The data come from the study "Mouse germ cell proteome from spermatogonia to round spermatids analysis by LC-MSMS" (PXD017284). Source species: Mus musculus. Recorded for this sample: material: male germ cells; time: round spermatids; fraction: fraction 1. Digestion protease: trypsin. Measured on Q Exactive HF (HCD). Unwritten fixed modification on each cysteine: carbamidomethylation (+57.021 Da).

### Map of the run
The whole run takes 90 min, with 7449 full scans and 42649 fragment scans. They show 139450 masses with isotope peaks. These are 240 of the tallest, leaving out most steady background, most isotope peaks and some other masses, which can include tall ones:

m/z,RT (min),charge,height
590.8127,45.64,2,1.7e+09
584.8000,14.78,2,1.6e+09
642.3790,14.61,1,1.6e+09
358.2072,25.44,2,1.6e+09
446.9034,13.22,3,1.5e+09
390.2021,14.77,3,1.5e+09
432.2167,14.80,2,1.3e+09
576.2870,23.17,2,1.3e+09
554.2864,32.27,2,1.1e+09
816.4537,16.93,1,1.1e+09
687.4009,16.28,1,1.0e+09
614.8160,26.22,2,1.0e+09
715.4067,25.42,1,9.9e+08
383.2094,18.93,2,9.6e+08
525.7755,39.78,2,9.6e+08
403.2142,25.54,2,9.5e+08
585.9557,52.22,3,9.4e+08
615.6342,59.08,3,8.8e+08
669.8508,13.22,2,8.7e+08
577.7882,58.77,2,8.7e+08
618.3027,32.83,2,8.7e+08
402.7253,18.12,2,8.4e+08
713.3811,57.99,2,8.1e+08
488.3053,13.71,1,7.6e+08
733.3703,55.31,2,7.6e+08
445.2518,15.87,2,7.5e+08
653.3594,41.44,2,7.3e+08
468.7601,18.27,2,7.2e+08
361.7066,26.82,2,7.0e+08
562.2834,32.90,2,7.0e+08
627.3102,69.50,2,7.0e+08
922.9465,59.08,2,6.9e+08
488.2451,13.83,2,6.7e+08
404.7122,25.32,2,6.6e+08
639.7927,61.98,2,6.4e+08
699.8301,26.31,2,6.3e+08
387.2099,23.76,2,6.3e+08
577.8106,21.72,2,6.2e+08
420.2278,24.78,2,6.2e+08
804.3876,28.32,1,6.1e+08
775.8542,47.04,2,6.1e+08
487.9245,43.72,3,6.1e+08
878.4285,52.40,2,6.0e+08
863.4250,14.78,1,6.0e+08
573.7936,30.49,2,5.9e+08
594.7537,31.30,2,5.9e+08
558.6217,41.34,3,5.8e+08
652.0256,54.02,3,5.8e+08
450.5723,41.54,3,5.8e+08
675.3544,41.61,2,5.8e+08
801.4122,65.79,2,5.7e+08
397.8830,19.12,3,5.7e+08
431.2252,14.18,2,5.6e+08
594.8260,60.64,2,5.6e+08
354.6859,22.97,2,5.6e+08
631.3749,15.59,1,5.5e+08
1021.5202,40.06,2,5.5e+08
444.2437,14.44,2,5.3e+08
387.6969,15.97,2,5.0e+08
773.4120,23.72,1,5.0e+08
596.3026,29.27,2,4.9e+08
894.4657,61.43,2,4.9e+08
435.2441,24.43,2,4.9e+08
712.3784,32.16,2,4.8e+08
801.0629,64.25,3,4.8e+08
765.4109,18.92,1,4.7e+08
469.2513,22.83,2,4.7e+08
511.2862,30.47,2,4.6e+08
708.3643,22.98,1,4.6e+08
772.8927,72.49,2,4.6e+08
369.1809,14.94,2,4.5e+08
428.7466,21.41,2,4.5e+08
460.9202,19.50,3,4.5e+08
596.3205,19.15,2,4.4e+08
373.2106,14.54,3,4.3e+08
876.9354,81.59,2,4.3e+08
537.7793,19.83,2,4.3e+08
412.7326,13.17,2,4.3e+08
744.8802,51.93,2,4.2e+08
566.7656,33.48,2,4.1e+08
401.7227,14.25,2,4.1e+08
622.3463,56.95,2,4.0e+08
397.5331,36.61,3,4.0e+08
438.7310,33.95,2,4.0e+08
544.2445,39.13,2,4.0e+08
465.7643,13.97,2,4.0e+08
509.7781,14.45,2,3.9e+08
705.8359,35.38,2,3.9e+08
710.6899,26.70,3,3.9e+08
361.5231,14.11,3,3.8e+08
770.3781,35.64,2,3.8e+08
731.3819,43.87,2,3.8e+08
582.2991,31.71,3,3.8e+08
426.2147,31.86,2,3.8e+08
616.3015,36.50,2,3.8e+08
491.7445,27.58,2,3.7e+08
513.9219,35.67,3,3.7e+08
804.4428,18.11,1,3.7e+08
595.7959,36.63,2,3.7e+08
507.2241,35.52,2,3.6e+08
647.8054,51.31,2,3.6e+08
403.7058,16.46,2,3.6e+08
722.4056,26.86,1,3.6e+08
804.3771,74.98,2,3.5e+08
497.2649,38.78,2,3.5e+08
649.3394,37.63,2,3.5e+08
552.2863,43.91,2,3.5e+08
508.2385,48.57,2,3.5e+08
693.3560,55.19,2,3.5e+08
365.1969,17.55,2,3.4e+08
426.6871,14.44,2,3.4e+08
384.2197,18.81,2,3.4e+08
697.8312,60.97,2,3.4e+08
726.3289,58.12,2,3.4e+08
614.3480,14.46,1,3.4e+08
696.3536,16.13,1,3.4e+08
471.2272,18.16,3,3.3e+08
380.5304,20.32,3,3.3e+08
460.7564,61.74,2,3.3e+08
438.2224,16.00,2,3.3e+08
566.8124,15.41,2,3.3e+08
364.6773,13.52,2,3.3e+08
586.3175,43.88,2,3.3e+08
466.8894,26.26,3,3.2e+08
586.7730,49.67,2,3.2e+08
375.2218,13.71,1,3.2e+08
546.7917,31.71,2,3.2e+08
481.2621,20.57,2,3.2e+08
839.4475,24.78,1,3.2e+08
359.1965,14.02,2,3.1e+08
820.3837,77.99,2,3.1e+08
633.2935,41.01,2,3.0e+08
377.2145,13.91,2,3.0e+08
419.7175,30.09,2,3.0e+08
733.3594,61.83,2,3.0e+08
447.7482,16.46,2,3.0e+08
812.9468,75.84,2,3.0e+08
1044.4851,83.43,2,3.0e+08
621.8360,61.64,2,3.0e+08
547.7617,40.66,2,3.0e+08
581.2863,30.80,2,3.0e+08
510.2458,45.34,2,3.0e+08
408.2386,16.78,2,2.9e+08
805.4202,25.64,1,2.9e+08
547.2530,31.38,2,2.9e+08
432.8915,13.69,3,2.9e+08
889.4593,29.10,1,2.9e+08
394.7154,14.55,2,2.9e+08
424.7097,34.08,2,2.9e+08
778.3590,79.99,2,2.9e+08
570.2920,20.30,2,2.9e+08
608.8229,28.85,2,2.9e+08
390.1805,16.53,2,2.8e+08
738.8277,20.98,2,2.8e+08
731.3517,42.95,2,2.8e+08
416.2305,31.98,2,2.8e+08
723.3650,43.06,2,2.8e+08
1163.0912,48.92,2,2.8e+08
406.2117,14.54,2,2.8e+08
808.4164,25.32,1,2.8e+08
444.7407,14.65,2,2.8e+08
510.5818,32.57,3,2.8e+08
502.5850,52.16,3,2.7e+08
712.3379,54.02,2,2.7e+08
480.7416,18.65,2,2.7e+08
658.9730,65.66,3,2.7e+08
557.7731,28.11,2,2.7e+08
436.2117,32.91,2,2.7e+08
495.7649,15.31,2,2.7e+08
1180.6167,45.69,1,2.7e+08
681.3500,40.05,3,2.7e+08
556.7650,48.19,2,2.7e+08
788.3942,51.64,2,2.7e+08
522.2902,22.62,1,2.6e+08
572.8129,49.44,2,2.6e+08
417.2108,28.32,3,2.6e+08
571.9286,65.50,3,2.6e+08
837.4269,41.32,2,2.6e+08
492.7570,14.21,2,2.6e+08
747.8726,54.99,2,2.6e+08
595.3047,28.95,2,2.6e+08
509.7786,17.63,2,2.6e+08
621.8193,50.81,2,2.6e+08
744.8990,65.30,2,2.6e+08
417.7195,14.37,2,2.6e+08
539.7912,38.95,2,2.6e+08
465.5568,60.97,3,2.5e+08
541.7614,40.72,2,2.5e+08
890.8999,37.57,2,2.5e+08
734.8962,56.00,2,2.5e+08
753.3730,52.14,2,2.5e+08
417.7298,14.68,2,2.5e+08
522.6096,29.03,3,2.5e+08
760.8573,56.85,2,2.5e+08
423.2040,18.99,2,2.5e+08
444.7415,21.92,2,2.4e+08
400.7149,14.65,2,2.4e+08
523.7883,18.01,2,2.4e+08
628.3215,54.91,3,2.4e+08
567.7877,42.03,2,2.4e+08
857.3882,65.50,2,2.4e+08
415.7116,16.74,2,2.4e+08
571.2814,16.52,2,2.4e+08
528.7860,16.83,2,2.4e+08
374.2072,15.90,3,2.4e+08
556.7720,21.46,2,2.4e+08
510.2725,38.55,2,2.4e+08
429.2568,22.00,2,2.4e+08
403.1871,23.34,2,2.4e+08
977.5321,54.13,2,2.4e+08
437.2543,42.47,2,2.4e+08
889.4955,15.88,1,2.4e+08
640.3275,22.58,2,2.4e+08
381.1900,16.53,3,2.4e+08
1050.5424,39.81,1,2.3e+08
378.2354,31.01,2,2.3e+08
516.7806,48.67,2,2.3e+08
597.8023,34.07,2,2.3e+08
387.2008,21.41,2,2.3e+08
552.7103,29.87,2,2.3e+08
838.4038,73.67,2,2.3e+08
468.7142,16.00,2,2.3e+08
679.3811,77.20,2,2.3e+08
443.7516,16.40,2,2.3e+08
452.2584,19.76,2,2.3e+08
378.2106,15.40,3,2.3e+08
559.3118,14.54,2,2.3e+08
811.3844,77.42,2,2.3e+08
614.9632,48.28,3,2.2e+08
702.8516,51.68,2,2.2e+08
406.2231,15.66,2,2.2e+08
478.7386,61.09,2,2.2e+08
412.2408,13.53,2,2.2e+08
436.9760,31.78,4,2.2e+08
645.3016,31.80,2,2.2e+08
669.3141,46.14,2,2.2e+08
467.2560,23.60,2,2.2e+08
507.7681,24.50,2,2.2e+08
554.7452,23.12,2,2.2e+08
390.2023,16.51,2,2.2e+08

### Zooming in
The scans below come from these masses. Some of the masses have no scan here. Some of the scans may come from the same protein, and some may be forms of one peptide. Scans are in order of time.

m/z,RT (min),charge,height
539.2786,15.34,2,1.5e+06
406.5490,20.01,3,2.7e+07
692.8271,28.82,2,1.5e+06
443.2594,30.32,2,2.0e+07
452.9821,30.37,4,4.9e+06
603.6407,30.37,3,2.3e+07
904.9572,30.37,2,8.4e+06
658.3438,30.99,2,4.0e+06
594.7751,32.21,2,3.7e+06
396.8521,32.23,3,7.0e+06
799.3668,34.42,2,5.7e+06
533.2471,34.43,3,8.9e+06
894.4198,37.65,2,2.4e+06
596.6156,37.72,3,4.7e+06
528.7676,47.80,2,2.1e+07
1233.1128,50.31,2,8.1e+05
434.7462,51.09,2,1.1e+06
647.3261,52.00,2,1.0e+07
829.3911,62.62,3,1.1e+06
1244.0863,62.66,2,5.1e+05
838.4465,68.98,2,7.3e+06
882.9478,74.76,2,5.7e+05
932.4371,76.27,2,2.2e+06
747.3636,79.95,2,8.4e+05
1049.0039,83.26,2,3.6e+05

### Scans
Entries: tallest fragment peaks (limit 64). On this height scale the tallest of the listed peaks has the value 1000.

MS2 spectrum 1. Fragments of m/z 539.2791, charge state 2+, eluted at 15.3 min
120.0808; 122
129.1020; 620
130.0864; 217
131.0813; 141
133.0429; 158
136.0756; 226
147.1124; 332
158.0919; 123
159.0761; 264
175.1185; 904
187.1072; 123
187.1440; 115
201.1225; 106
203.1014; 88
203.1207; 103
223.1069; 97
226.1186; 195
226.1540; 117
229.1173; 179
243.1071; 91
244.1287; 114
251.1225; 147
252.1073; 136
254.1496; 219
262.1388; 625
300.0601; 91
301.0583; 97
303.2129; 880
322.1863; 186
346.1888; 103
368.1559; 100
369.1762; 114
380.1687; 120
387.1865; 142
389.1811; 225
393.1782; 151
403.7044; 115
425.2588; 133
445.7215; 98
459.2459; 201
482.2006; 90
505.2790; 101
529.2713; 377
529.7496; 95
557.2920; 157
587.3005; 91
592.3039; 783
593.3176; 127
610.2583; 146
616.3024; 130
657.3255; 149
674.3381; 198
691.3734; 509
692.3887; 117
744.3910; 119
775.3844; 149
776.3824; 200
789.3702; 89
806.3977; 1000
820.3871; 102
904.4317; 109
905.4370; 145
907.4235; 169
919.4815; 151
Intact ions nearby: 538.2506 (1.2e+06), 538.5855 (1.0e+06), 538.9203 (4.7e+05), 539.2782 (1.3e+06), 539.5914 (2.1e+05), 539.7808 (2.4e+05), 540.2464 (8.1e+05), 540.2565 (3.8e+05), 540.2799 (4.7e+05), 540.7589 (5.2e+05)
Putative IDs: {"GTIDVSSDKR": "99%"}
Peak annotations:
- a2, 131.0813
- y1-NH3, 158.0919
- b2, 159.0761
- y1, 175.1185
- int VS, 187.1072
- int ID-CO, 201.1225
- int ID, 229.1173
- int DK, 244.1287
- b3-H2O, 254.1496
- y2, 303.2129
- y6(2+), 346.1888
- b4-H2O, 369.1762
- b4, 387.1865
- y7(2+), 403.7044
- y5, 592.3039
- y6, 691.3734
- y7-NH3, 789.3702
- y7, 806.3977
- y8, 919.4815
Another precursor seems to contribute: TEHNQVETSQHFR, 3+, precursor 538.25. Ions: y2 322.1863, b3 368.1559, y3 459.2459, b4 482.2006, y4 587.3005, b5 610.2583, y5 674.3381, y6 775.3844

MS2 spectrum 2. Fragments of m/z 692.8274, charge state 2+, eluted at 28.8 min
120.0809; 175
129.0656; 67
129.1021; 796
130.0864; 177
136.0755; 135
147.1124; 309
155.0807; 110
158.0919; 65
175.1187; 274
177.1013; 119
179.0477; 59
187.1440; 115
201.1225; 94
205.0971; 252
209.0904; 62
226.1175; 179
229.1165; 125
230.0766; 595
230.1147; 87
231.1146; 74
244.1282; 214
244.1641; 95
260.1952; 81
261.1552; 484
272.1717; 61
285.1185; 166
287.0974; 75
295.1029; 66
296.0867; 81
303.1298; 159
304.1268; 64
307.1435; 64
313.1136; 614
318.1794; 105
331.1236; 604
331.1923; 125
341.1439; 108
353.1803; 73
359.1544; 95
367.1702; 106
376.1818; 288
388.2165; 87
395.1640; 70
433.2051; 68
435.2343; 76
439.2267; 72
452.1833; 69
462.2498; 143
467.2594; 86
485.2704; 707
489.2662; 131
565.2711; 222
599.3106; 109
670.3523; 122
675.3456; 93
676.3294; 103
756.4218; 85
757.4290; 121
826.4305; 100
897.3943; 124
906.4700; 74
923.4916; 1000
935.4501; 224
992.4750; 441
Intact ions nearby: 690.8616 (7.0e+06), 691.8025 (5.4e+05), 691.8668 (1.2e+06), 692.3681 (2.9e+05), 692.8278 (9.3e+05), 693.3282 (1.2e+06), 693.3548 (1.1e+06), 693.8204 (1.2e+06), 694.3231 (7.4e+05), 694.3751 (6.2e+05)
Putative IDs: no confident match

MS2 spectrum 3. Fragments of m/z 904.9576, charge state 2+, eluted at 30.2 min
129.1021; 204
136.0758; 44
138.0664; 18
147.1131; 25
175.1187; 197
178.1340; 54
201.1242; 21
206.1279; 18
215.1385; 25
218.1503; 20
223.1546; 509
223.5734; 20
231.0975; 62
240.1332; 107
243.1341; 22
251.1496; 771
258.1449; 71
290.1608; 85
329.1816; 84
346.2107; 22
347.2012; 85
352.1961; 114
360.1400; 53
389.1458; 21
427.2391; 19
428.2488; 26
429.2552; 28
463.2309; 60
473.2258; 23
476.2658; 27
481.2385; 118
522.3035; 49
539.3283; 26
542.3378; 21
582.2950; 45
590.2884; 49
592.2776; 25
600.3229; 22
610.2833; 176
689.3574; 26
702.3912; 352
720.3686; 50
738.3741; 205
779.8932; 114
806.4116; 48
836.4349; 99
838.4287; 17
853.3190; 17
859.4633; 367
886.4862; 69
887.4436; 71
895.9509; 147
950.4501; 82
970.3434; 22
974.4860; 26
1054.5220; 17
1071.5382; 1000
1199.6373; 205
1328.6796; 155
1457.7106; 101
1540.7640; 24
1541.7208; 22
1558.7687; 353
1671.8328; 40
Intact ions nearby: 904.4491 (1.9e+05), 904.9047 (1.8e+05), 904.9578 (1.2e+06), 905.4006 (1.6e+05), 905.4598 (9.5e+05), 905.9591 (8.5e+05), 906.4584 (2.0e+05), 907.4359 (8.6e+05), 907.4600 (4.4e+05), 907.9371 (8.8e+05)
Putative IDs: {"HLTEEKPDGLVNEATR": "99%"}
Peak annotations:
- y1, 175.1187
- int LT, 215.1385
- a2, 223.1546
- int TE, 231.0975
- int EK-H2O, 240.1332
- b2, 251.1496
- int EK, 258.1449
- y3, 347.2012
- b3, 352.1961
- int TEE, 360.1400
- b4-H2O, 463.2309
- int LTEE, 473.2258
- b4, 481.2385
- y5, 590.2884
- b5-H2O, 592.2776
- y11(2+), 600.3229
- b5, 610.2833
- y6, 689.3574
- b6-H2O, 720.3686
- b6, 738.3741
- y14(2+), 779.8932
- y15(2+), 836.4349
- y8, 859.4633
- p-H2O(2+), 895.9509
- b8, 950.4501
- y9, 974.4860
- y10-NH3, 1054.5220
- y10, 1071.5382
- y11, 1199.6373
- y12, 1328.6796
- y13, 1457.7106
- y14-H2O, 1540.7640
- y14-NH3, 1541.7208
- y14, 1558.7687
- y15, 1671.8328

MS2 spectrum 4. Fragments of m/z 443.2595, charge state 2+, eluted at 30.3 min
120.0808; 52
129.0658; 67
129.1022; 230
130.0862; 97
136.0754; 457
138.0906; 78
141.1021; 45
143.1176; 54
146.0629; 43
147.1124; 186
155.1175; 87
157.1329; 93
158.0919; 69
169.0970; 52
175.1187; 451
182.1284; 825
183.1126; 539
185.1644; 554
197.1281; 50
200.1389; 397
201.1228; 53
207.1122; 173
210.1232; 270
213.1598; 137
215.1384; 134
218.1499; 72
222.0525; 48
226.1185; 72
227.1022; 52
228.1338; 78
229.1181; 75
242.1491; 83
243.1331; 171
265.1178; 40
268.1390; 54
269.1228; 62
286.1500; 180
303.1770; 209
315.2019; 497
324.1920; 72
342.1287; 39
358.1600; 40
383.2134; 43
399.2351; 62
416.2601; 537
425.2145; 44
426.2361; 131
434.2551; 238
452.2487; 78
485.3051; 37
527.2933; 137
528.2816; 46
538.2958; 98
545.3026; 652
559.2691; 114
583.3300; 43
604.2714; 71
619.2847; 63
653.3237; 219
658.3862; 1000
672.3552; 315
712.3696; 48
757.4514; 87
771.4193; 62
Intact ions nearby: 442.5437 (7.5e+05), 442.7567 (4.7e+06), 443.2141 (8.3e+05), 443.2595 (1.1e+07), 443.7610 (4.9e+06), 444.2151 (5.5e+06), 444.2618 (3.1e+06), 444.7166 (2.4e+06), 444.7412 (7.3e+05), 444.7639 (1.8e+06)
Putative IDs: {"QVLELQR": "75%", "QVLEIQR": "25%"}
Peak annotations (top candidate):
- y1-NH3, 158.0919
- y1, 175.1187
- int VL-CO, 185.1644
- a2, 200.1389
- b2-H2O, 210.1232
- int VL, 213.1598
- int LE-CO, 215.1384
- b2, 228.1338
- int LQ, 242.1491
- int LE, 243.1331
- y2-NH3, 286.1500
- y2, 303.1770
- b3-NH3, 324.1920
- y3-NH3, 399.2351
- y3, 416.2601
- p-H2O(2+), 434.2551
- b4-H2O, 452.2487
- y4-H2O, 527.2933
- y4-NH3, 528.2816
- y4, 545.3026
- y5, 658.3862
- y6, 757.4514

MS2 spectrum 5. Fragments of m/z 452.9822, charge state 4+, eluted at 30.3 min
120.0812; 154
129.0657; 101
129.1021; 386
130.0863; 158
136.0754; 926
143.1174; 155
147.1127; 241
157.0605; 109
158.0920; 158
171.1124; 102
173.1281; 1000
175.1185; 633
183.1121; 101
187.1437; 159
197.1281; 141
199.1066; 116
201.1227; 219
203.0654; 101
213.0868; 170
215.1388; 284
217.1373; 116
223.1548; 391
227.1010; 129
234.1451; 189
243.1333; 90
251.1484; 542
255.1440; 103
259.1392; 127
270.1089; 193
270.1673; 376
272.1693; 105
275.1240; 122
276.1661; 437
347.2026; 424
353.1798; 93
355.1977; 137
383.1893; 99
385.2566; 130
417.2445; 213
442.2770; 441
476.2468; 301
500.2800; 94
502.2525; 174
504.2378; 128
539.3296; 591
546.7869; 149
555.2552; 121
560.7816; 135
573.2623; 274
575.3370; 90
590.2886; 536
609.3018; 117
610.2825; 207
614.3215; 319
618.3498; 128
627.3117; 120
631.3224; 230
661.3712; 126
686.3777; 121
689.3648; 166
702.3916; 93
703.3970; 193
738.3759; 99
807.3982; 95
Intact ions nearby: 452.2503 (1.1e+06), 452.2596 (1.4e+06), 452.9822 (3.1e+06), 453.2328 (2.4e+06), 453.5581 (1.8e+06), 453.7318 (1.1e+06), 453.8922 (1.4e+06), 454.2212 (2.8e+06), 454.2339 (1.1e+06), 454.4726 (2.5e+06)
The same neutral mass as scan 3, at another charge and at about the same time. Recurring here: scan 3's b2, b5, b6, y1, y3 and y5.
Putative IDs: {"HLTEEKPDGLVNEATR": "99%"}
Peak annotations:
- y1-NH3, 158.0920
- y1, 175.1185
- a2, 223.1548
- b2, 251.1484
- y2-NH3, 259.1392
- int PDG, 270.1089
- y2, 276.1661
- y3, 347.2026
- int EKP, 355.1977
- int PDGL, 383.1893
- y4, 476.2468
- b9(2+), 504.2378
- b10(2+), 560.7816
- y5-NH3, 573.2623
- y5, 590.2886
- b5, 610.2825
- b6, 738.3759

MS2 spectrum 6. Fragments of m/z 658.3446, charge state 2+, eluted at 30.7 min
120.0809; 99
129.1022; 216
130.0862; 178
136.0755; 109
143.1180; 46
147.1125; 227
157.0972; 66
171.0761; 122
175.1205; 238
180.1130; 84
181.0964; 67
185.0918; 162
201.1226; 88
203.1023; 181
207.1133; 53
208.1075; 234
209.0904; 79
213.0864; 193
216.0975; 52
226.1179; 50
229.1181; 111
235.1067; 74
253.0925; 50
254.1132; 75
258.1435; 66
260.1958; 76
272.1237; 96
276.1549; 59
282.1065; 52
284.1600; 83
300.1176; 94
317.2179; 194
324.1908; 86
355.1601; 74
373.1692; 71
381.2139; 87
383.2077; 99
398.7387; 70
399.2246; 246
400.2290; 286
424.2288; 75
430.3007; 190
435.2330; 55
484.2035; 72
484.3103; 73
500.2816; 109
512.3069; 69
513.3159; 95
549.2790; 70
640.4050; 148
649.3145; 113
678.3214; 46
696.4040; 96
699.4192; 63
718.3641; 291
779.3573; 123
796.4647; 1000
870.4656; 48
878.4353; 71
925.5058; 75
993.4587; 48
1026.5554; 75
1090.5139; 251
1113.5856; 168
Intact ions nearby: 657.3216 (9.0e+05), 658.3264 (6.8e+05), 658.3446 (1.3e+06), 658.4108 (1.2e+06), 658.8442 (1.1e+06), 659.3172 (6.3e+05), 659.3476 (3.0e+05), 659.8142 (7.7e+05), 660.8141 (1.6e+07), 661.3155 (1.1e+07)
Putative IDs: {"TTSTEPSVIPQR": "99%"}
Peak annotations:
- y1, 175.1205
- b2-H2O, 185.0918
- b2, 203.1023
- b3-H2O, 272.1237
- int PSV, 284.1600
- b4-H2O, 373.1692
- y3-NH3, 383.2077
- y7(2+), 398.7387
- y3, 400.2290
- y4, 513.3159
- y6, 699.4192
- y7, 796.4647
- y8, 925.5058
- y9, 1026.5554
- y10, 1113.5856

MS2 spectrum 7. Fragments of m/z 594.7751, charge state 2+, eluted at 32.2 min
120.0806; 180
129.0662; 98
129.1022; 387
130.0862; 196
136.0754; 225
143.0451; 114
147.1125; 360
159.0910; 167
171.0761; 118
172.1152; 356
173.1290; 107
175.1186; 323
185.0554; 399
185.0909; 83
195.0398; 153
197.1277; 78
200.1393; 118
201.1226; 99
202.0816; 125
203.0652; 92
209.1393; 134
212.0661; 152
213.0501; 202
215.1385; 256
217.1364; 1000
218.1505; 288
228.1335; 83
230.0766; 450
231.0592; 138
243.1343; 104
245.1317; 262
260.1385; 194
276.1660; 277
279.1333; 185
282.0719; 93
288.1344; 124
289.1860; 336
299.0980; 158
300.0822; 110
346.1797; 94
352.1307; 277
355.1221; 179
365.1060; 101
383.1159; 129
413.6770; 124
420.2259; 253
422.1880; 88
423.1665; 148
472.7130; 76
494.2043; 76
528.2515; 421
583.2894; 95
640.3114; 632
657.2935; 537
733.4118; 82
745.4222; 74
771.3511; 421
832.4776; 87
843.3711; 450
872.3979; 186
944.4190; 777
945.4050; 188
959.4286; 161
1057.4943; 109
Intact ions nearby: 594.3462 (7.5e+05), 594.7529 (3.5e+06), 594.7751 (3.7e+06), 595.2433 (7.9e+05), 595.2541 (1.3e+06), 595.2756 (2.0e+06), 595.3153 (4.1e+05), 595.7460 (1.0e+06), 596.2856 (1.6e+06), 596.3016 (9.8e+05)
Putative IDs: {"MLTWESHER": "99%"}
Peak annotations:
- imm W, 159.0910
- y1, 175.1186
- a2, 217.1364
- b2, 245.1317
- b3, 346.1797
- y6-NH3(2+), 413.6770
- y6(2+), 422.1880
- y7(2+), 472.7130
- y4, 528.2515
- y5, 657.2935
- y6, 843.3711
- y7, 944.4190
- y8, 1057.4943
Another precursor seems to contribute: DNSTMGYMAAK, 2+, precursor 594.75. Ions: y1 147.1125, y2 218.1505, b2 230.0766, y3 289.1860, y4 420.2259, y5 583.2894, y6 640.3114, y7 771.3511, y8 872.3979, y9 959.4286

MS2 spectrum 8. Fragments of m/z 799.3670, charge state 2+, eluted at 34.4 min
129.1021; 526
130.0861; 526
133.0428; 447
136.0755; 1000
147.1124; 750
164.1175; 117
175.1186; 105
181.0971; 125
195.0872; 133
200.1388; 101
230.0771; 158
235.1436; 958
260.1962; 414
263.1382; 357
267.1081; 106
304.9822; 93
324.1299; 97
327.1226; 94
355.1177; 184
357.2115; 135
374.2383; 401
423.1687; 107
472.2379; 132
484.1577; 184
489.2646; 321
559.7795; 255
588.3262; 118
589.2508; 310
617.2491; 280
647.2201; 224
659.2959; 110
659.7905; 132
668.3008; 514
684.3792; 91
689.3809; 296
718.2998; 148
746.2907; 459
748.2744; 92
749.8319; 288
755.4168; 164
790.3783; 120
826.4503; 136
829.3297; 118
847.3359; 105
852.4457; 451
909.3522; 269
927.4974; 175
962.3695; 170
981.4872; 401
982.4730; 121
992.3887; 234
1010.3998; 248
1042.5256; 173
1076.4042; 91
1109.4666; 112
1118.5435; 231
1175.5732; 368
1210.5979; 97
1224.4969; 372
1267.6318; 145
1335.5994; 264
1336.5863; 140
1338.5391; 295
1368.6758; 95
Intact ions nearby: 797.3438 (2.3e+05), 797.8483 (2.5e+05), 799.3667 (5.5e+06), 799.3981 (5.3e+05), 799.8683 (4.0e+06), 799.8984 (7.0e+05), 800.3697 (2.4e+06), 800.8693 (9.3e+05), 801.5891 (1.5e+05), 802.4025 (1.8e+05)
Putative IDs: {"VYCGHEYTVN(deam)NLK": "99%"}
Peak annotations:
- y1-H2O, 129.1021
- y1-NH3, 130.0861
- imm C(cam), 133.0428
- imm Y, 136.0755
- y1, 147.1124
- int GH, 195.0872
- int N(deam)N, 230.0771
- a2, 235.1436
- y2, 260.1962
- b2, 263.1382
- int HE, 267.1081
- int GHE, 324.1299
- int CGH, 355.1177
- y3-NH3, 357.2115
- y3, 374.2383
- b3, 423.1687
- y4-NH3, 472.2379
- int CGHE, 484.1577
- y4, 489.2646
- y9(2+), 559.7795
- a5, 589.2508
- b5, 617.2491
- y11-H2O(2+), 659.2959
- y11-NH3(2+), 659.7905
- y11(2+), 668.3008
- y6, 689.3809
- a6, 718.2998
- b6, 746.2907
- y12(2+), 749.8319
- y7, 852.4457
- b7, 909.3522
- y8, 981.4872
- b8-H2O, 992.3887
- b8, 1010.3998
- b9, 1109.4666
- y9, 1118.5435
- y10, 1175.5732
- b10, 1224.4969
- y11, 1335.5994
- b11, 1338.5391

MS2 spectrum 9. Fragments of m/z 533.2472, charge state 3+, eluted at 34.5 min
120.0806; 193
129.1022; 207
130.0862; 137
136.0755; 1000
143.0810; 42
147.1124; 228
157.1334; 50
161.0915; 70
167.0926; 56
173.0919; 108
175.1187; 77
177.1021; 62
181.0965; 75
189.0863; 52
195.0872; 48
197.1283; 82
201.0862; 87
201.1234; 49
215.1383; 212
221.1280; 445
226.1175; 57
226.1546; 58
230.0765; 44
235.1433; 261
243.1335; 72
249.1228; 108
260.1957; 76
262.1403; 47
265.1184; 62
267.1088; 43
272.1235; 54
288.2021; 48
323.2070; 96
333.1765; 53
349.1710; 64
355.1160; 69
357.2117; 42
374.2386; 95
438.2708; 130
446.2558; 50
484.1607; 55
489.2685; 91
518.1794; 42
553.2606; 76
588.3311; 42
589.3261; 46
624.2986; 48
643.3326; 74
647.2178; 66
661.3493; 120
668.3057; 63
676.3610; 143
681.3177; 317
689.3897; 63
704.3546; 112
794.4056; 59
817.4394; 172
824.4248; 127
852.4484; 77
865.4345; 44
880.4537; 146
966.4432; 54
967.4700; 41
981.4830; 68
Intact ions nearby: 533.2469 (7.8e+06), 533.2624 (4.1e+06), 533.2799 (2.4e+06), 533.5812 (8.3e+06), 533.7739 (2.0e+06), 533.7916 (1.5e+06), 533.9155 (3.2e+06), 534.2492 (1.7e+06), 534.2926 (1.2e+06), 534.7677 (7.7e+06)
Same neutral mass as scan 8, at another charge and at about the same time. Recurring here: scan 8's y1, y2, y3, y4, y6, y7, y8 and y11(2+).
Putative IDs: {"VYCGHEYTVN(deam)NLK": "95%"}
Peak annotations:
- y1-H2O, 129.1022
- y1-NH3, 130.0862
- imm Y, 136.0755
- y1, 147.1124
- a2, 235.1433
- y2, 260.1957
- int CGH, 355.1160
- y3-NH3, 357.2117
- y3, 374.2386
- int CGHE, 484.1607
- y4, 489.2685
- int YCGH, 518.1794
- y5, 588.3311
- y11(2+), 668.3057
- y6, 689.3897
- y7, 852.4484
- y8, 981.4830

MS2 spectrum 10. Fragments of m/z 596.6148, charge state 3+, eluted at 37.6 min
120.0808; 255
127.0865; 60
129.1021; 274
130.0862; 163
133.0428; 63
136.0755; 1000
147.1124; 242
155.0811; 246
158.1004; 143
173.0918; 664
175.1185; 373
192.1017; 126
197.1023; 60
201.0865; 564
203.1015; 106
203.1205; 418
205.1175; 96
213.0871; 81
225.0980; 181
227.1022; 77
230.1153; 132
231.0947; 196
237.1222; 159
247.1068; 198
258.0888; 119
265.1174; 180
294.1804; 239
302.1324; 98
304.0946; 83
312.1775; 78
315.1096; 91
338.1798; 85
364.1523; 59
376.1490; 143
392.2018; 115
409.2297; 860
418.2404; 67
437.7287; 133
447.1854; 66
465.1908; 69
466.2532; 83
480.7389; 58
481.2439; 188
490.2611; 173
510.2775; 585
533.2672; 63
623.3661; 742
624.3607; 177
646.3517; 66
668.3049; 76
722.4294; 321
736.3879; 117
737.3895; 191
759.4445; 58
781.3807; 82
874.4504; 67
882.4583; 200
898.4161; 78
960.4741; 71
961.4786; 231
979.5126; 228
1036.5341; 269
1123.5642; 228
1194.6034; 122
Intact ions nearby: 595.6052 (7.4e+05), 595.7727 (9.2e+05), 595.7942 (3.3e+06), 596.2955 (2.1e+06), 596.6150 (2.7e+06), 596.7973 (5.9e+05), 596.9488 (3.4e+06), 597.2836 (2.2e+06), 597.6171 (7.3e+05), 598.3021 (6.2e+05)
Putative IDs: {"AEYTEASGPCVLTPHR": "99%"}
Peak annotations:
- int GP-CO, 127.0865
- imm C(cam), 133.0428
- imm Y, 136.0755
- int GP, 155.0811
- a2, 173.0918
- y1, 175.1185
- b2, 201.0865
- y3(2+), 205.1175
- int YT-CO, 237.1222
- int YT-H2O, 247.1068
- int PC, 258.0888
- int YT, 265.1174
- int TEA, 302.1324
- y2, 312.1775
- int GPC, 315.1096
- b3, 364.1523
- y3-NH3, 392.2018
- y3, 409.2297
- b4-H2O, 447.1854
- y8(2+), 490.2611
- y4, 510.2775
- y5, 623.3661
- y6, 722.4294
- y7, 882.4583
- y8, 979.5126
- y9, 1036.5341
- y10, 1123.5642
- y11, 1194.6034

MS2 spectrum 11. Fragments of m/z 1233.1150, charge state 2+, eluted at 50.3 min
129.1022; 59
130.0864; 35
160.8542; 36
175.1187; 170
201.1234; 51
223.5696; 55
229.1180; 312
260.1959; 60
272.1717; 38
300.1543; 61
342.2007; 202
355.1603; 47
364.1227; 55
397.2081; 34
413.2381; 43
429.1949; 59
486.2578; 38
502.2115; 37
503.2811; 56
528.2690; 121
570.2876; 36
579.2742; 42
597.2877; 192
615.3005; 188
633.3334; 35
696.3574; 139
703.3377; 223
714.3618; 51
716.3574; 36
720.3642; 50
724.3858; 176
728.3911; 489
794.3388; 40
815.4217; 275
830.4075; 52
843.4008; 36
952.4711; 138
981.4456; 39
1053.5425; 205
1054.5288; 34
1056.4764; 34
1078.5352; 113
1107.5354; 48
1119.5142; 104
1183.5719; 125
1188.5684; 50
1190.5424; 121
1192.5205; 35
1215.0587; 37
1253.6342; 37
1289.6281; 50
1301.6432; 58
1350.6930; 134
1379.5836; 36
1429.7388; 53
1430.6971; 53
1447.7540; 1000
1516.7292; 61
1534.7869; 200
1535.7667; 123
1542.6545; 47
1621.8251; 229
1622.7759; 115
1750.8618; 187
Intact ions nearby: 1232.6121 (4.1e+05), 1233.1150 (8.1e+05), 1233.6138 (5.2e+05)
Putative IDs: {"VELADSVESSPPSITHSPQNELK at M+1": "99%"}
Peak annotations:
- y1-H2O, 129.1022
- y1-NH3, 130.0864
- a2, 201.1234
- b2, 229.1180
- y2, 260.1959
- int LAD, 300.1543
- b3, 342.2007
- b4, 413.2381
- int ELAD, 429.1949
- y4-NH3, 486.2578
- y4, 503.2811
- b5, 528.2690
- b6-H2O, 597.2877
- b6, 615.3005
- int PPSITH, 633.3334
- b7-H2O, 696.3574
- b7, 714.3618
- y13(2+), 724.3858
- y6, 728.3911
- y7, 815.4217
- b8, 843.4008
- y8, 952.4711
- y9, 1053.5425
- y11, 1253.6342
- y12, 1350.6930
- y13-H2O, 1429.7388
- y13, 1447.7540
- y14, 1534.7869
- y15, 1621.8251
- y16, 1750.8618

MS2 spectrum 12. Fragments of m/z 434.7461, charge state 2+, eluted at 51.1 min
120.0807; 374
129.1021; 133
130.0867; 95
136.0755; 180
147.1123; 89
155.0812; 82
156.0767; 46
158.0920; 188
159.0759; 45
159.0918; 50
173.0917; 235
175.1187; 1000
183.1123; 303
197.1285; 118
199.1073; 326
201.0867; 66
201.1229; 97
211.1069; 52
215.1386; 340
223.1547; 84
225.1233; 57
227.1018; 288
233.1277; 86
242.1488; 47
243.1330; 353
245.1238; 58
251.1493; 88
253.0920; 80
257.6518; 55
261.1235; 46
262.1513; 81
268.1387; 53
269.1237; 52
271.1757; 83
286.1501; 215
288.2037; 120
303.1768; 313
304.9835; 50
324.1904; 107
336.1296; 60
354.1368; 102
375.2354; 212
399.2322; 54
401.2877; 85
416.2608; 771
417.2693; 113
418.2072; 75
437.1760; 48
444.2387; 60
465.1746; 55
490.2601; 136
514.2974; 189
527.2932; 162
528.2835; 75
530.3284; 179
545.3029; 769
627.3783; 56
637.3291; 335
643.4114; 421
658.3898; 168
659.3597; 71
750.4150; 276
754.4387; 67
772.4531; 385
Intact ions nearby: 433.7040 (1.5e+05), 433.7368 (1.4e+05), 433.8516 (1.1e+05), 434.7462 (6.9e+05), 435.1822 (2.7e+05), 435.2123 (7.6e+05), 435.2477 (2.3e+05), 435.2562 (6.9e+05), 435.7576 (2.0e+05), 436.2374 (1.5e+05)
Putative IDs: {"(pyro)-QVLELQR": "75%", "(pyro)-QVLEIQR": "25%"}
Peak annotations (top candidate):
- y1-NH3, 158.0920
- y1, 175.1187
- a2, 183.1123
- b2, 211.1069
- y2-NH3, 286.1501
- y2, 303.1768
- b3, 324.1904
- y3-NH3, 399.2322
- y3, 416.2608
- y4-H2O, 527.2932
- y4, 545.3029
- y5, 658.3898
Another precursor seems to contribute: AETDHLFDLSR, 3+, precursor 435.21. Ions: b2 201.0867, y2 262.1513, y3 375.2354, y4 490.2601, y5 637.3291, y6 750.4150

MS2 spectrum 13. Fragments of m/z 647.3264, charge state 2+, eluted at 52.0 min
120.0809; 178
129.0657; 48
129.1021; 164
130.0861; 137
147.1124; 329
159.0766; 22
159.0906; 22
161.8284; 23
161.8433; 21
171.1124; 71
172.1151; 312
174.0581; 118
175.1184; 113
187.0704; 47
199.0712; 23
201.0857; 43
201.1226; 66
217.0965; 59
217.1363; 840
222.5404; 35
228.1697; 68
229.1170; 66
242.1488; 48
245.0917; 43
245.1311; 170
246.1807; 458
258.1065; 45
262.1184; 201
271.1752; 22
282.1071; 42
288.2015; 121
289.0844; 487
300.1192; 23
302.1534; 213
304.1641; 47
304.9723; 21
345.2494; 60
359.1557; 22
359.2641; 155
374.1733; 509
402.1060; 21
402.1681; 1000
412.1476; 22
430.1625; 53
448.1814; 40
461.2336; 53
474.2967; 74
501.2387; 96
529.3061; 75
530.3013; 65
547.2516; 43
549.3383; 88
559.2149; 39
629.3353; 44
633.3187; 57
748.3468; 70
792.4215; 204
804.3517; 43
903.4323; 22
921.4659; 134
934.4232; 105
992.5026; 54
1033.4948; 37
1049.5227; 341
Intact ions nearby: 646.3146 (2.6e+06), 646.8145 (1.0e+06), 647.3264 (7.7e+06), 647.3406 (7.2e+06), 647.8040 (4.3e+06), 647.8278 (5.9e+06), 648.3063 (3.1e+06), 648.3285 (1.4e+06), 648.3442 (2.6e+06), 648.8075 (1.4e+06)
Putative IDs: {"MLGAEGGEGFVVK": "99%"}
Peak annotations:
- imm F, 120.0809
- y1-H2O, 129.1021
- y1-NH3, 130.0861
- y1, 147.1124
- a2, 217.1363
- y2-H2O, 228.1697
- int LGA, 242.1488
- b2, 245.1311
- y2, 246.1807
- int GAE, 258.1065
- b3, 302.1534
- int GFV, 304.1641
- y3, 345.2494
- y9(2+), 461.2336
- y5, 549.3383
- y8, 792.4215
- y9, 921.4659
- y10, 992.5026
- y11, 1049.5227

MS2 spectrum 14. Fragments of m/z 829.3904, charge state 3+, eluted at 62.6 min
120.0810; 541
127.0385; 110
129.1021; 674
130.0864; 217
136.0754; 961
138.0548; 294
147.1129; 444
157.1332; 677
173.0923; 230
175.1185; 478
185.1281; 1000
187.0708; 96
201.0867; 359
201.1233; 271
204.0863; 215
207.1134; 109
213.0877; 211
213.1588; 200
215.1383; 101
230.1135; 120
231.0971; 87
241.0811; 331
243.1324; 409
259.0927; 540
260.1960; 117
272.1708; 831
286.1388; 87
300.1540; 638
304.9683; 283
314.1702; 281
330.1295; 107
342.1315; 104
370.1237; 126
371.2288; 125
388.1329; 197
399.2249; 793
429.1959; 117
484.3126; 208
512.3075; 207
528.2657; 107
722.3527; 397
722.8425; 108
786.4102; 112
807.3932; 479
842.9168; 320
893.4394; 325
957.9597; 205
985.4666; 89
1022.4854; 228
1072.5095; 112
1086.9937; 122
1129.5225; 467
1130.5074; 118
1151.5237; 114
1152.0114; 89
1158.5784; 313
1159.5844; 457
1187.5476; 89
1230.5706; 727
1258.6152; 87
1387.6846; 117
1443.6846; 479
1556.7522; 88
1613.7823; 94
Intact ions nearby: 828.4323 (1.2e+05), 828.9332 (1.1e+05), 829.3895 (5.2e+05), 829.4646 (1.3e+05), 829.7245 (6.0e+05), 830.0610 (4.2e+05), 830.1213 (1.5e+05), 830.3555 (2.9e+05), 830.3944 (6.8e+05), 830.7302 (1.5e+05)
Putative IDs: {"LAEEEETAGLGGVTGSGSFFREDK": "99%"}
Peak annotations:
- imm F, 120.0810
- y1-H2O, 129.1021
- y1-NH3, 130.0864
- y1, 147.1129
- a2, 157.1332
- b2, 185.1281
- int TAG, 230.1135
- b3, 314.1702
- int AEE, 330.1295
- int EEE-H2O, 370.1237
- int EEE, 388.1329
- y14(2+), 722.3527
- y16(2+), 807.3932
- y17(2+), 842.9168
- y18(2+), 893.4394
- y19(2+), 957.9597
- y8, 985.4666
- y20(2+), 1022.4854
- y9, 1072.5095
- y21(2+), 1086.9937
- y10, 1129.5225
- y22(2+), 1151.5237
- y11, 1230.5706
- y14, 1443.6846
- y15, 1556.7522
- y16, 1613.7823

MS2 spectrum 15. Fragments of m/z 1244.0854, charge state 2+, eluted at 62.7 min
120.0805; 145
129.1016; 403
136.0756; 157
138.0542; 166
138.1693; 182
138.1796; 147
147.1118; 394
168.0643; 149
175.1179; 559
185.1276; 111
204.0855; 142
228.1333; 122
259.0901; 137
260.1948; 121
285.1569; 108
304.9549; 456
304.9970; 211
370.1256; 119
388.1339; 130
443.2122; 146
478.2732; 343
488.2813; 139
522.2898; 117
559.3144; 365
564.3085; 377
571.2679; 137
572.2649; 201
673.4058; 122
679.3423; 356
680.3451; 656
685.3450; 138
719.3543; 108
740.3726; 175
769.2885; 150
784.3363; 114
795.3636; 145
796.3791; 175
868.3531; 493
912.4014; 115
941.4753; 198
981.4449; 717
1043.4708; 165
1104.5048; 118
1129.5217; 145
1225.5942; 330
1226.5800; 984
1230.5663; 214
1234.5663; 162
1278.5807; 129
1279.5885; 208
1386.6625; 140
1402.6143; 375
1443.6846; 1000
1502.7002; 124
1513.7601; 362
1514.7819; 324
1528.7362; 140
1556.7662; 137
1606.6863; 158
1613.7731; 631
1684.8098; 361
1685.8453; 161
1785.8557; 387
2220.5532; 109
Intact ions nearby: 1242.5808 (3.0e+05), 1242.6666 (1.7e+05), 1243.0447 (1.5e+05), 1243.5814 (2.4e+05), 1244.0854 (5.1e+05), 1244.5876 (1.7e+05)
Putative IDs: {"LAEEEETAGLGGVTGSGSFFREDK at M+1": "99%"}
Peak annotations:
- imm F, 120.0805
- y1-H2O, 129.1016
- y1, 147.1118
- b2, 185.1276
- int GLG, 228.1333
- int GLGG, 285.1569
- int EEE-H2O, 370.1256
- int EEE, 388.1339
- b4, 443.2122
- b5, 572.2649
- b7-H2O, 784.3363
- b9-H2O, 912.4014
- b10, 1043.4708
- b22-NH3(2+), 1104.5048
- y10, 1129.5217
- y11, 1230.5663
- p-H2O(2+), 1234.5663
- y13, 1386.6625
- y14, 1443.6846
- y15, 1556.7662
- y16, 1613.7731
- y17, 1684.8098
- y18, 1785.8557

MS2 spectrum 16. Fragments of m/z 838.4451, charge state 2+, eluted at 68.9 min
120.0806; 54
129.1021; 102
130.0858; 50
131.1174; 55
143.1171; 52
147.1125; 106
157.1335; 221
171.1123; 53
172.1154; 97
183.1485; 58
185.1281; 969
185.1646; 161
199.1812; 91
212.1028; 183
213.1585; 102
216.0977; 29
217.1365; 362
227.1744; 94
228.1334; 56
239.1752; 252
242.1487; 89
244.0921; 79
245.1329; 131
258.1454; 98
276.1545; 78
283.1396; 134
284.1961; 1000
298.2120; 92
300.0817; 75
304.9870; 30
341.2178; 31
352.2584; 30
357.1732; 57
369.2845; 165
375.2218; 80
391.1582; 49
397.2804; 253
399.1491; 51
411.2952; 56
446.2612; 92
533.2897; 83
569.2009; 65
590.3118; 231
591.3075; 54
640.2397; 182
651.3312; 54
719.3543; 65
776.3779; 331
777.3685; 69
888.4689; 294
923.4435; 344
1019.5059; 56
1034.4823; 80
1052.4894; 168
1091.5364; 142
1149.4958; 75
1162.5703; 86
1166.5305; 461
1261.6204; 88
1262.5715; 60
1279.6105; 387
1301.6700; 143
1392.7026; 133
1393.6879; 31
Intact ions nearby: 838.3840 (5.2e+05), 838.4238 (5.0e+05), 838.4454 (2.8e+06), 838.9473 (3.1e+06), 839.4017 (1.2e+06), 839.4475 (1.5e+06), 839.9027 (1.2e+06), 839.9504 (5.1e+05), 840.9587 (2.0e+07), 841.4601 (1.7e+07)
Putative IDs: {"IAVILNEFGEGSAVEK": "99%"}
Peak annotations:
- imm F, 120.0806
- y1-H2O, 129.1021
- y1-NH3, 130.0858
- int AV-CO, 143.1171
- y1, 147.1125
- a2, 157.1335
- int AV, 171.1123
- b2, 185.1281
- int VI-CO, 185.1646
- int IL-CO, 199.1812
- int VI, 213.1585
- int GSA, 216.0977
- int IL, 227.1744
- int LN, 228.1334
- int NE, 244.0921
- y2-H2O, 258.1454
- y2, 276.1545
- b3, 284.1961
- int ILN, 341.2178
- int LNE, 357.1732
- a4, 369.2845
- y3, 375.2218
- int NEF, 391.1582
- b4, 397.2804
- y4, 446.2612
- y5, 533.2897
- y6, 590.3118
- y7, 719.3543
- y8, 776.3779
- y9, 923.4435
- y10-H2O, 1034.4823
- y10, 1052.4894
- y11-NH3, 1149.4958
- y11, 1166.5305
- y12, 1279.6105
- b13, 1301.6700
- y13, 1392.7026

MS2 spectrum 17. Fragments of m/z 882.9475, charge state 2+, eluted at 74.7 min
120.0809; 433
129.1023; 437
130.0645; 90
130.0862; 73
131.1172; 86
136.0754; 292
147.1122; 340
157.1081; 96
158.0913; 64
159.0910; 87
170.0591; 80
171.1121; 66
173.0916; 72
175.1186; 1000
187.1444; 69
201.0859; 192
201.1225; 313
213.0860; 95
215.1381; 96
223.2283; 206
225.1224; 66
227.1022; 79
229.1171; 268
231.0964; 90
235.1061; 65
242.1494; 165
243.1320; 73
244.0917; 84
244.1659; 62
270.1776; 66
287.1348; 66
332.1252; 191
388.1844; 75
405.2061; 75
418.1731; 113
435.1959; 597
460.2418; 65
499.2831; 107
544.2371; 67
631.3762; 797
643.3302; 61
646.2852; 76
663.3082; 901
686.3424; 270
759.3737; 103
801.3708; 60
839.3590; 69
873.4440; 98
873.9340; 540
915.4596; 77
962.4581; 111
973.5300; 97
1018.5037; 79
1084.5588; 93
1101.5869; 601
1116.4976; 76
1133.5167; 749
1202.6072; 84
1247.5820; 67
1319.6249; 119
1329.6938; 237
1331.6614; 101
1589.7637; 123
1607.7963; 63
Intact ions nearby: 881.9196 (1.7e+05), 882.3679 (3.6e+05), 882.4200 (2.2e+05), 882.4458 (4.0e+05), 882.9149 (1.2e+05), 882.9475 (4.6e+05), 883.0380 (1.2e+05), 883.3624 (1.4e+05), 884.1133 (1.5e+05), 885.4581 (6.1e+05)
Putative IDs: {"RYDLDQGLGDLLTER at M+1": "99%"}
Peak annotations:
- imm Y, 136.0754
- y1-H2O, 157.1081
- y1-NH3, 158.0913
- int GL, 171.1121
- y1, 175.1186
- int LT-CO, 187.1444
- int DL-CO, 201.1225
- int TE-H2O, 213.0860
- int LT, 215.1381
- int DL, 229.1171
- int TE, 231.0964
- int DQ, 244.0917
- y2-NH3, 287.1348
- y3-NH3, 388.1844
- y3, 405.2061
- b3-NH3, 418.1731
- b3, 435.1959
- y5, 631.3762
- b5-NH3, 646.2852
- b5, 663.3082
- p-H2O(2+), 873.4440
- p-NH3(2+), 873.9340
- y9, 973.5300
- b9, 1018.5037
- y10-NH3, 1084.5588
- y10, 1101.5869
- b10-NH3, 1116.4976
- b10, 1133.5167
- y12, 1329.6938
- b14, 1589.7637
- y14, 1607.7963

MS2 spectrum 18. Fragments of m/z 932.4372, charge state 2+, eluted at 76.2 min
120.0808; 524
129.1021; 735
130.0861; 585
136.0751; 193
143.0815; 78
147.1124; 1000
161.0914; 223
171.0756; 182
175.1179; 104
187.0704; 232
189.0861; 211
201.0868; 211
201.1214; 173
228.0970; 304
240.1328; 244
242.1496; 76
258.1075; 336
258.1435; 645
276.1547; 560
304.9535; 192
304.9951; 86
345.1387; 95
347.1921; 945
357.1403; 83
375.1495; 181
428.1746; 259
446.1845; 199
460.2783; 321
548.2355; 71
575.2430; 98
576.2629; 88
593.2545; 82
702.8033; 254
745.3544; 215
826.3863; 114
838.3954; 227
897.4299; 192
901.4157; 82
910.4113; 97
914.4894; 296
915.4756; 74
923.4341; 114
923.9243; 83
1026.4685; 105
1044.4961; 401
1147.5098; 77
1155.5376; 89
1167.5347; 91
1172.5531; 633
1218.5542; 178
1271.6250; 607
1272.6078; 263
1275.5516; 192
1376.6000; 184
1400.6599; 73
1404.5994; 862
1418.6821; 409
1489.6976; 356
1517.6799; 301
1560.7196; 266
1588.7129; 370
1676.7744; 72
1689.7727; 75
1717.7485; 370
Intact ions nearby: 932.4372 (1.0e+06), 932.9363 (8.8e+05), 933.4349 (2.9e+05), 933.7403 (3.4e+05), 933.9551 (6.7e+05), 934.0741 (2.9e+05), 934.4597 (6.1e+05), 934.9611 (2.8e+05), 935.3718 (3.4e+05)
Putative IDs: none found

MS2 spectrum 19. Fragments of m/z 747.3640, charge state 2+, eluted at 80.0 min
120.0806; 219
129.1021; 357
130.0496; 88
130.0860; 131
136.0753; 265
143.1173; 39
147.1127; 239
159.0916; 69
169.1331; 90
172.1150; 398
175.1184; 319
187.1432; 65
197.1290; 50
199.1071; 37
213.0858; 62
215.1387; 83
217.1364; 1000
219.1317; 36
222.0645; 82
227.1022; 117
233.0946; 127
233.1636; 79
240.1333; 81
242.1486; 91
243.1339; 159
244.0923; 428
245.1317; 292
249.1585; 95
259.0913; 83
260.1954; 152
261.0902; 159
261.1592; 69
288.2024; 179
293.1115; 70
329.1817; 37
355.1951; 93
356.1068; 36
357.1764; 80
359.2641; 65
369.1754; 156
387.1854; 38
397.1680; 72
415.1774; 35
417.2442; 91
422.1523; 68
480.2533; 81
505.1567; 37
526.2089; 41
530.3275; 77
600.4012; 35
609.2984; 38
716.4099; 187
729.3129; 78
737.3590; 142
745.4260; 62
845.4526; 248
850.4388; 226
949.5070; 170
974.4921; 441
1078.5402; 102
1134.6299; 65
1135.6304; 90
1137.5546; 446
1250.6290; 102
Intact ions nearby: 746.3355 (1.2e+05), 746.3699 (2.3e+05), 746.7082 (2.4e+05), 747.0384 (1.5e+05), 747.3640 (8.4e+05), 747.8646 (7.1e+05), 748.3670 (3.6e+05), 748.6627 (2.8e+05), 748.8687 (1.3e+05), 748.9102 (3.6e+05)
Putative IDs: {"GGELYEEWLELR": "99%"}
Peak annotations:
- imm Y, 136.0753
- imm W, 159.0916
- y1, 175.1184
- b3, 244.0923
- y2, 288.2024
- a4, 329.1817
- b4, 357.1764
- y3, 417.2442
- int YEE, 422.1523
- y4, 530.3275
- y5, 716.4099
- y6, 845.4526
- y7, 974.4921
- y8, 1137.5546
- y9, 1250.6290

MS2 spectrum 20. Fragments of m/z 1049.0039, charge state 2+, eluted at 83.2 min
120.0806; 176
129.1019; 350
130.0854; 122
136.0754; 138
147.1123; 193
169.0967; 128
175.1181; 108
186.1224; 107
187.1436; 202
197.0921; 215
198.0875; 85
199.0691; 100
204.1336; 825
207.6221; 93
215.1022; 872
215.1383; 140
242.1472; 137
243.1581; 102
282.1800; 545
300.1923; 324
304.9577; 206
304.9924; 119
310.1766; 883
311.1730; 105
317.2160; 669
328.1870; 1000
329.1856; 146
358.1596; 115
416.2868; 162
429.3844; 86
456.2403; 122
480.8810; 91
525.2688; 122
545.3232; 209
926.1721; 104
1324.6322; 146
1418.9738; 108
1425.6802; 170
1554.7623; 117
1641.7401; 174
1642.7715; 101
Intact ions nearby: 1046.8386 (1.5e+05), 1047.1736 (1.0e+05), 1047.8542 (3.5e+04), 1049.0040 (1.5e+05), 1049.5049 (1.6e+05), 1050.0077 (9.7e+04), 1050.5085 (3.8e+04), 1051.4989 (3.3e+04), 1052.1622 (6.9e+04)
Putative IDs: {"(ac)-ATIQSETDCYDIIEVLGK": "99%"}
Peak annotations:
- y1-H2O, 129.1019
- y1-NH3, 130.0854
- imm Y, 136.0754
- y1, 147.1123
- y2-H2O, 186.1224
- int TI-CO, 187.1436
- b2-H2O, 197.0921
- y2, 204.1336
- b2, 215.1022
- int TI, 215.1383
- int IQ, 242.1472
- a3, 300.1923
- b3-H2O, 310.1766
- y3, 317.2160
- b3, 328.1870
- y4, 416.2868
- b4, 456.2403
- b5-H2O, 525.2688
- y5, 545.3232
- y11, 1324.6322
- y12, 1425.6802
- y13, 1554.7623
- y14, 1641.7401

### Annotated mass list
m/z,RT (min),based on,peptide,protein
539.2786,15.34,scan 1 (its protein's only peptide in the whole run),GTIDVSSDKR,Lrrc41 (rests on one peptide)
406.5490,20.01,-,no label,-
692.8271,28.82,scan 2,no label,-
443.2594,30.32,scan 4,QVLELQR (I or L uncertain),Cdk5rap2 (or a close relative)
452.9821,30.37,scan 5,HLTEEKPDGLVNEATR,Zng1
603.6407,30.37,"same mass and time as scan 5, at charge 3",HLTEEKPDGLVNEATR,Zng1
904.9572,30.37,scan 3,HLTEEKPDGLVNEATR,Zng1
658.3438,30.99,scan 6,TTSTEPSVIPQR,Hipk4
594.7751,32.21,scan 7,MLTWESHER,Hipk4
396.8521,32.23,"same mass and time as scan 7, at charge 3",MLTWESHER,Hipk4
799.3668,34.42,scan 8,VYCGHEYTVN(deam)NLK,Hagh
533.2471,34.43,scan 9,VYCGHEYTVN(deam)NLK,Hagh
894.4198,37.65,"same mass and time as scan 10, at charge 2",AEYTEASGPCVLTPHR,Ado
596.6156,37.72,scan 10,AEYTEASGPCVLTPHR,Ado
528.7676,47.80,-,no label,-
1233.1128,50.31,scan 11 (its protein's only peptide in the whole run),VELADSVESSPPSITHSPQNELK at M+1,Znf800 (rests on one peptide)
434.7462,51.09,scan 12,(pyro)-QVLELQR (I or L uncertain),Cdk5rap2 (or a close relative)
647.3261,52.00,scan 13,MLGAEGGEGFVVK,Hnrnph1
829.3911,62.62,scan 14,LAEEEETAGLGGVTGSGSFFREDK,Hipk4
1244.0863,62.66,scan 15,LAEEEETAGLGGVTGSGSFFREDK at M+1,Hipk4
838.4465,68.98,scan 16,IAVILNEFGEGSAVEK,Zng1
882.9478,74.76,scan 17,RYDLDQGLGDLLTER at M+1,Rnf20
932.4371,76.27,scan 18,no label,-
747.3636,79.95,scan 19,GGELYEEWLELR,Zng1
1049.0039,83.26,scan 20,(ac)-ATIQSETDCYDIIEVLGK,Hipk4

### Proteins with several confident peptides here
- Scans 3, 5, 16 and 19: 3 peptides of Zinc-regulated GTPase metalloprotein activator 1 (Zng1, Q8VEH6). These scans cover residues 69-84, 91-102 and 175-190 of its 393 residues.
- Scans 6, 7, 14, 15 and 20: 4 peptides of Homeodomain-interacting protein kinase 4 (Hipk4, Q3V016). These scans cover residues 2-19, 327-335, 396-419 and 531-542 of its 616 residues.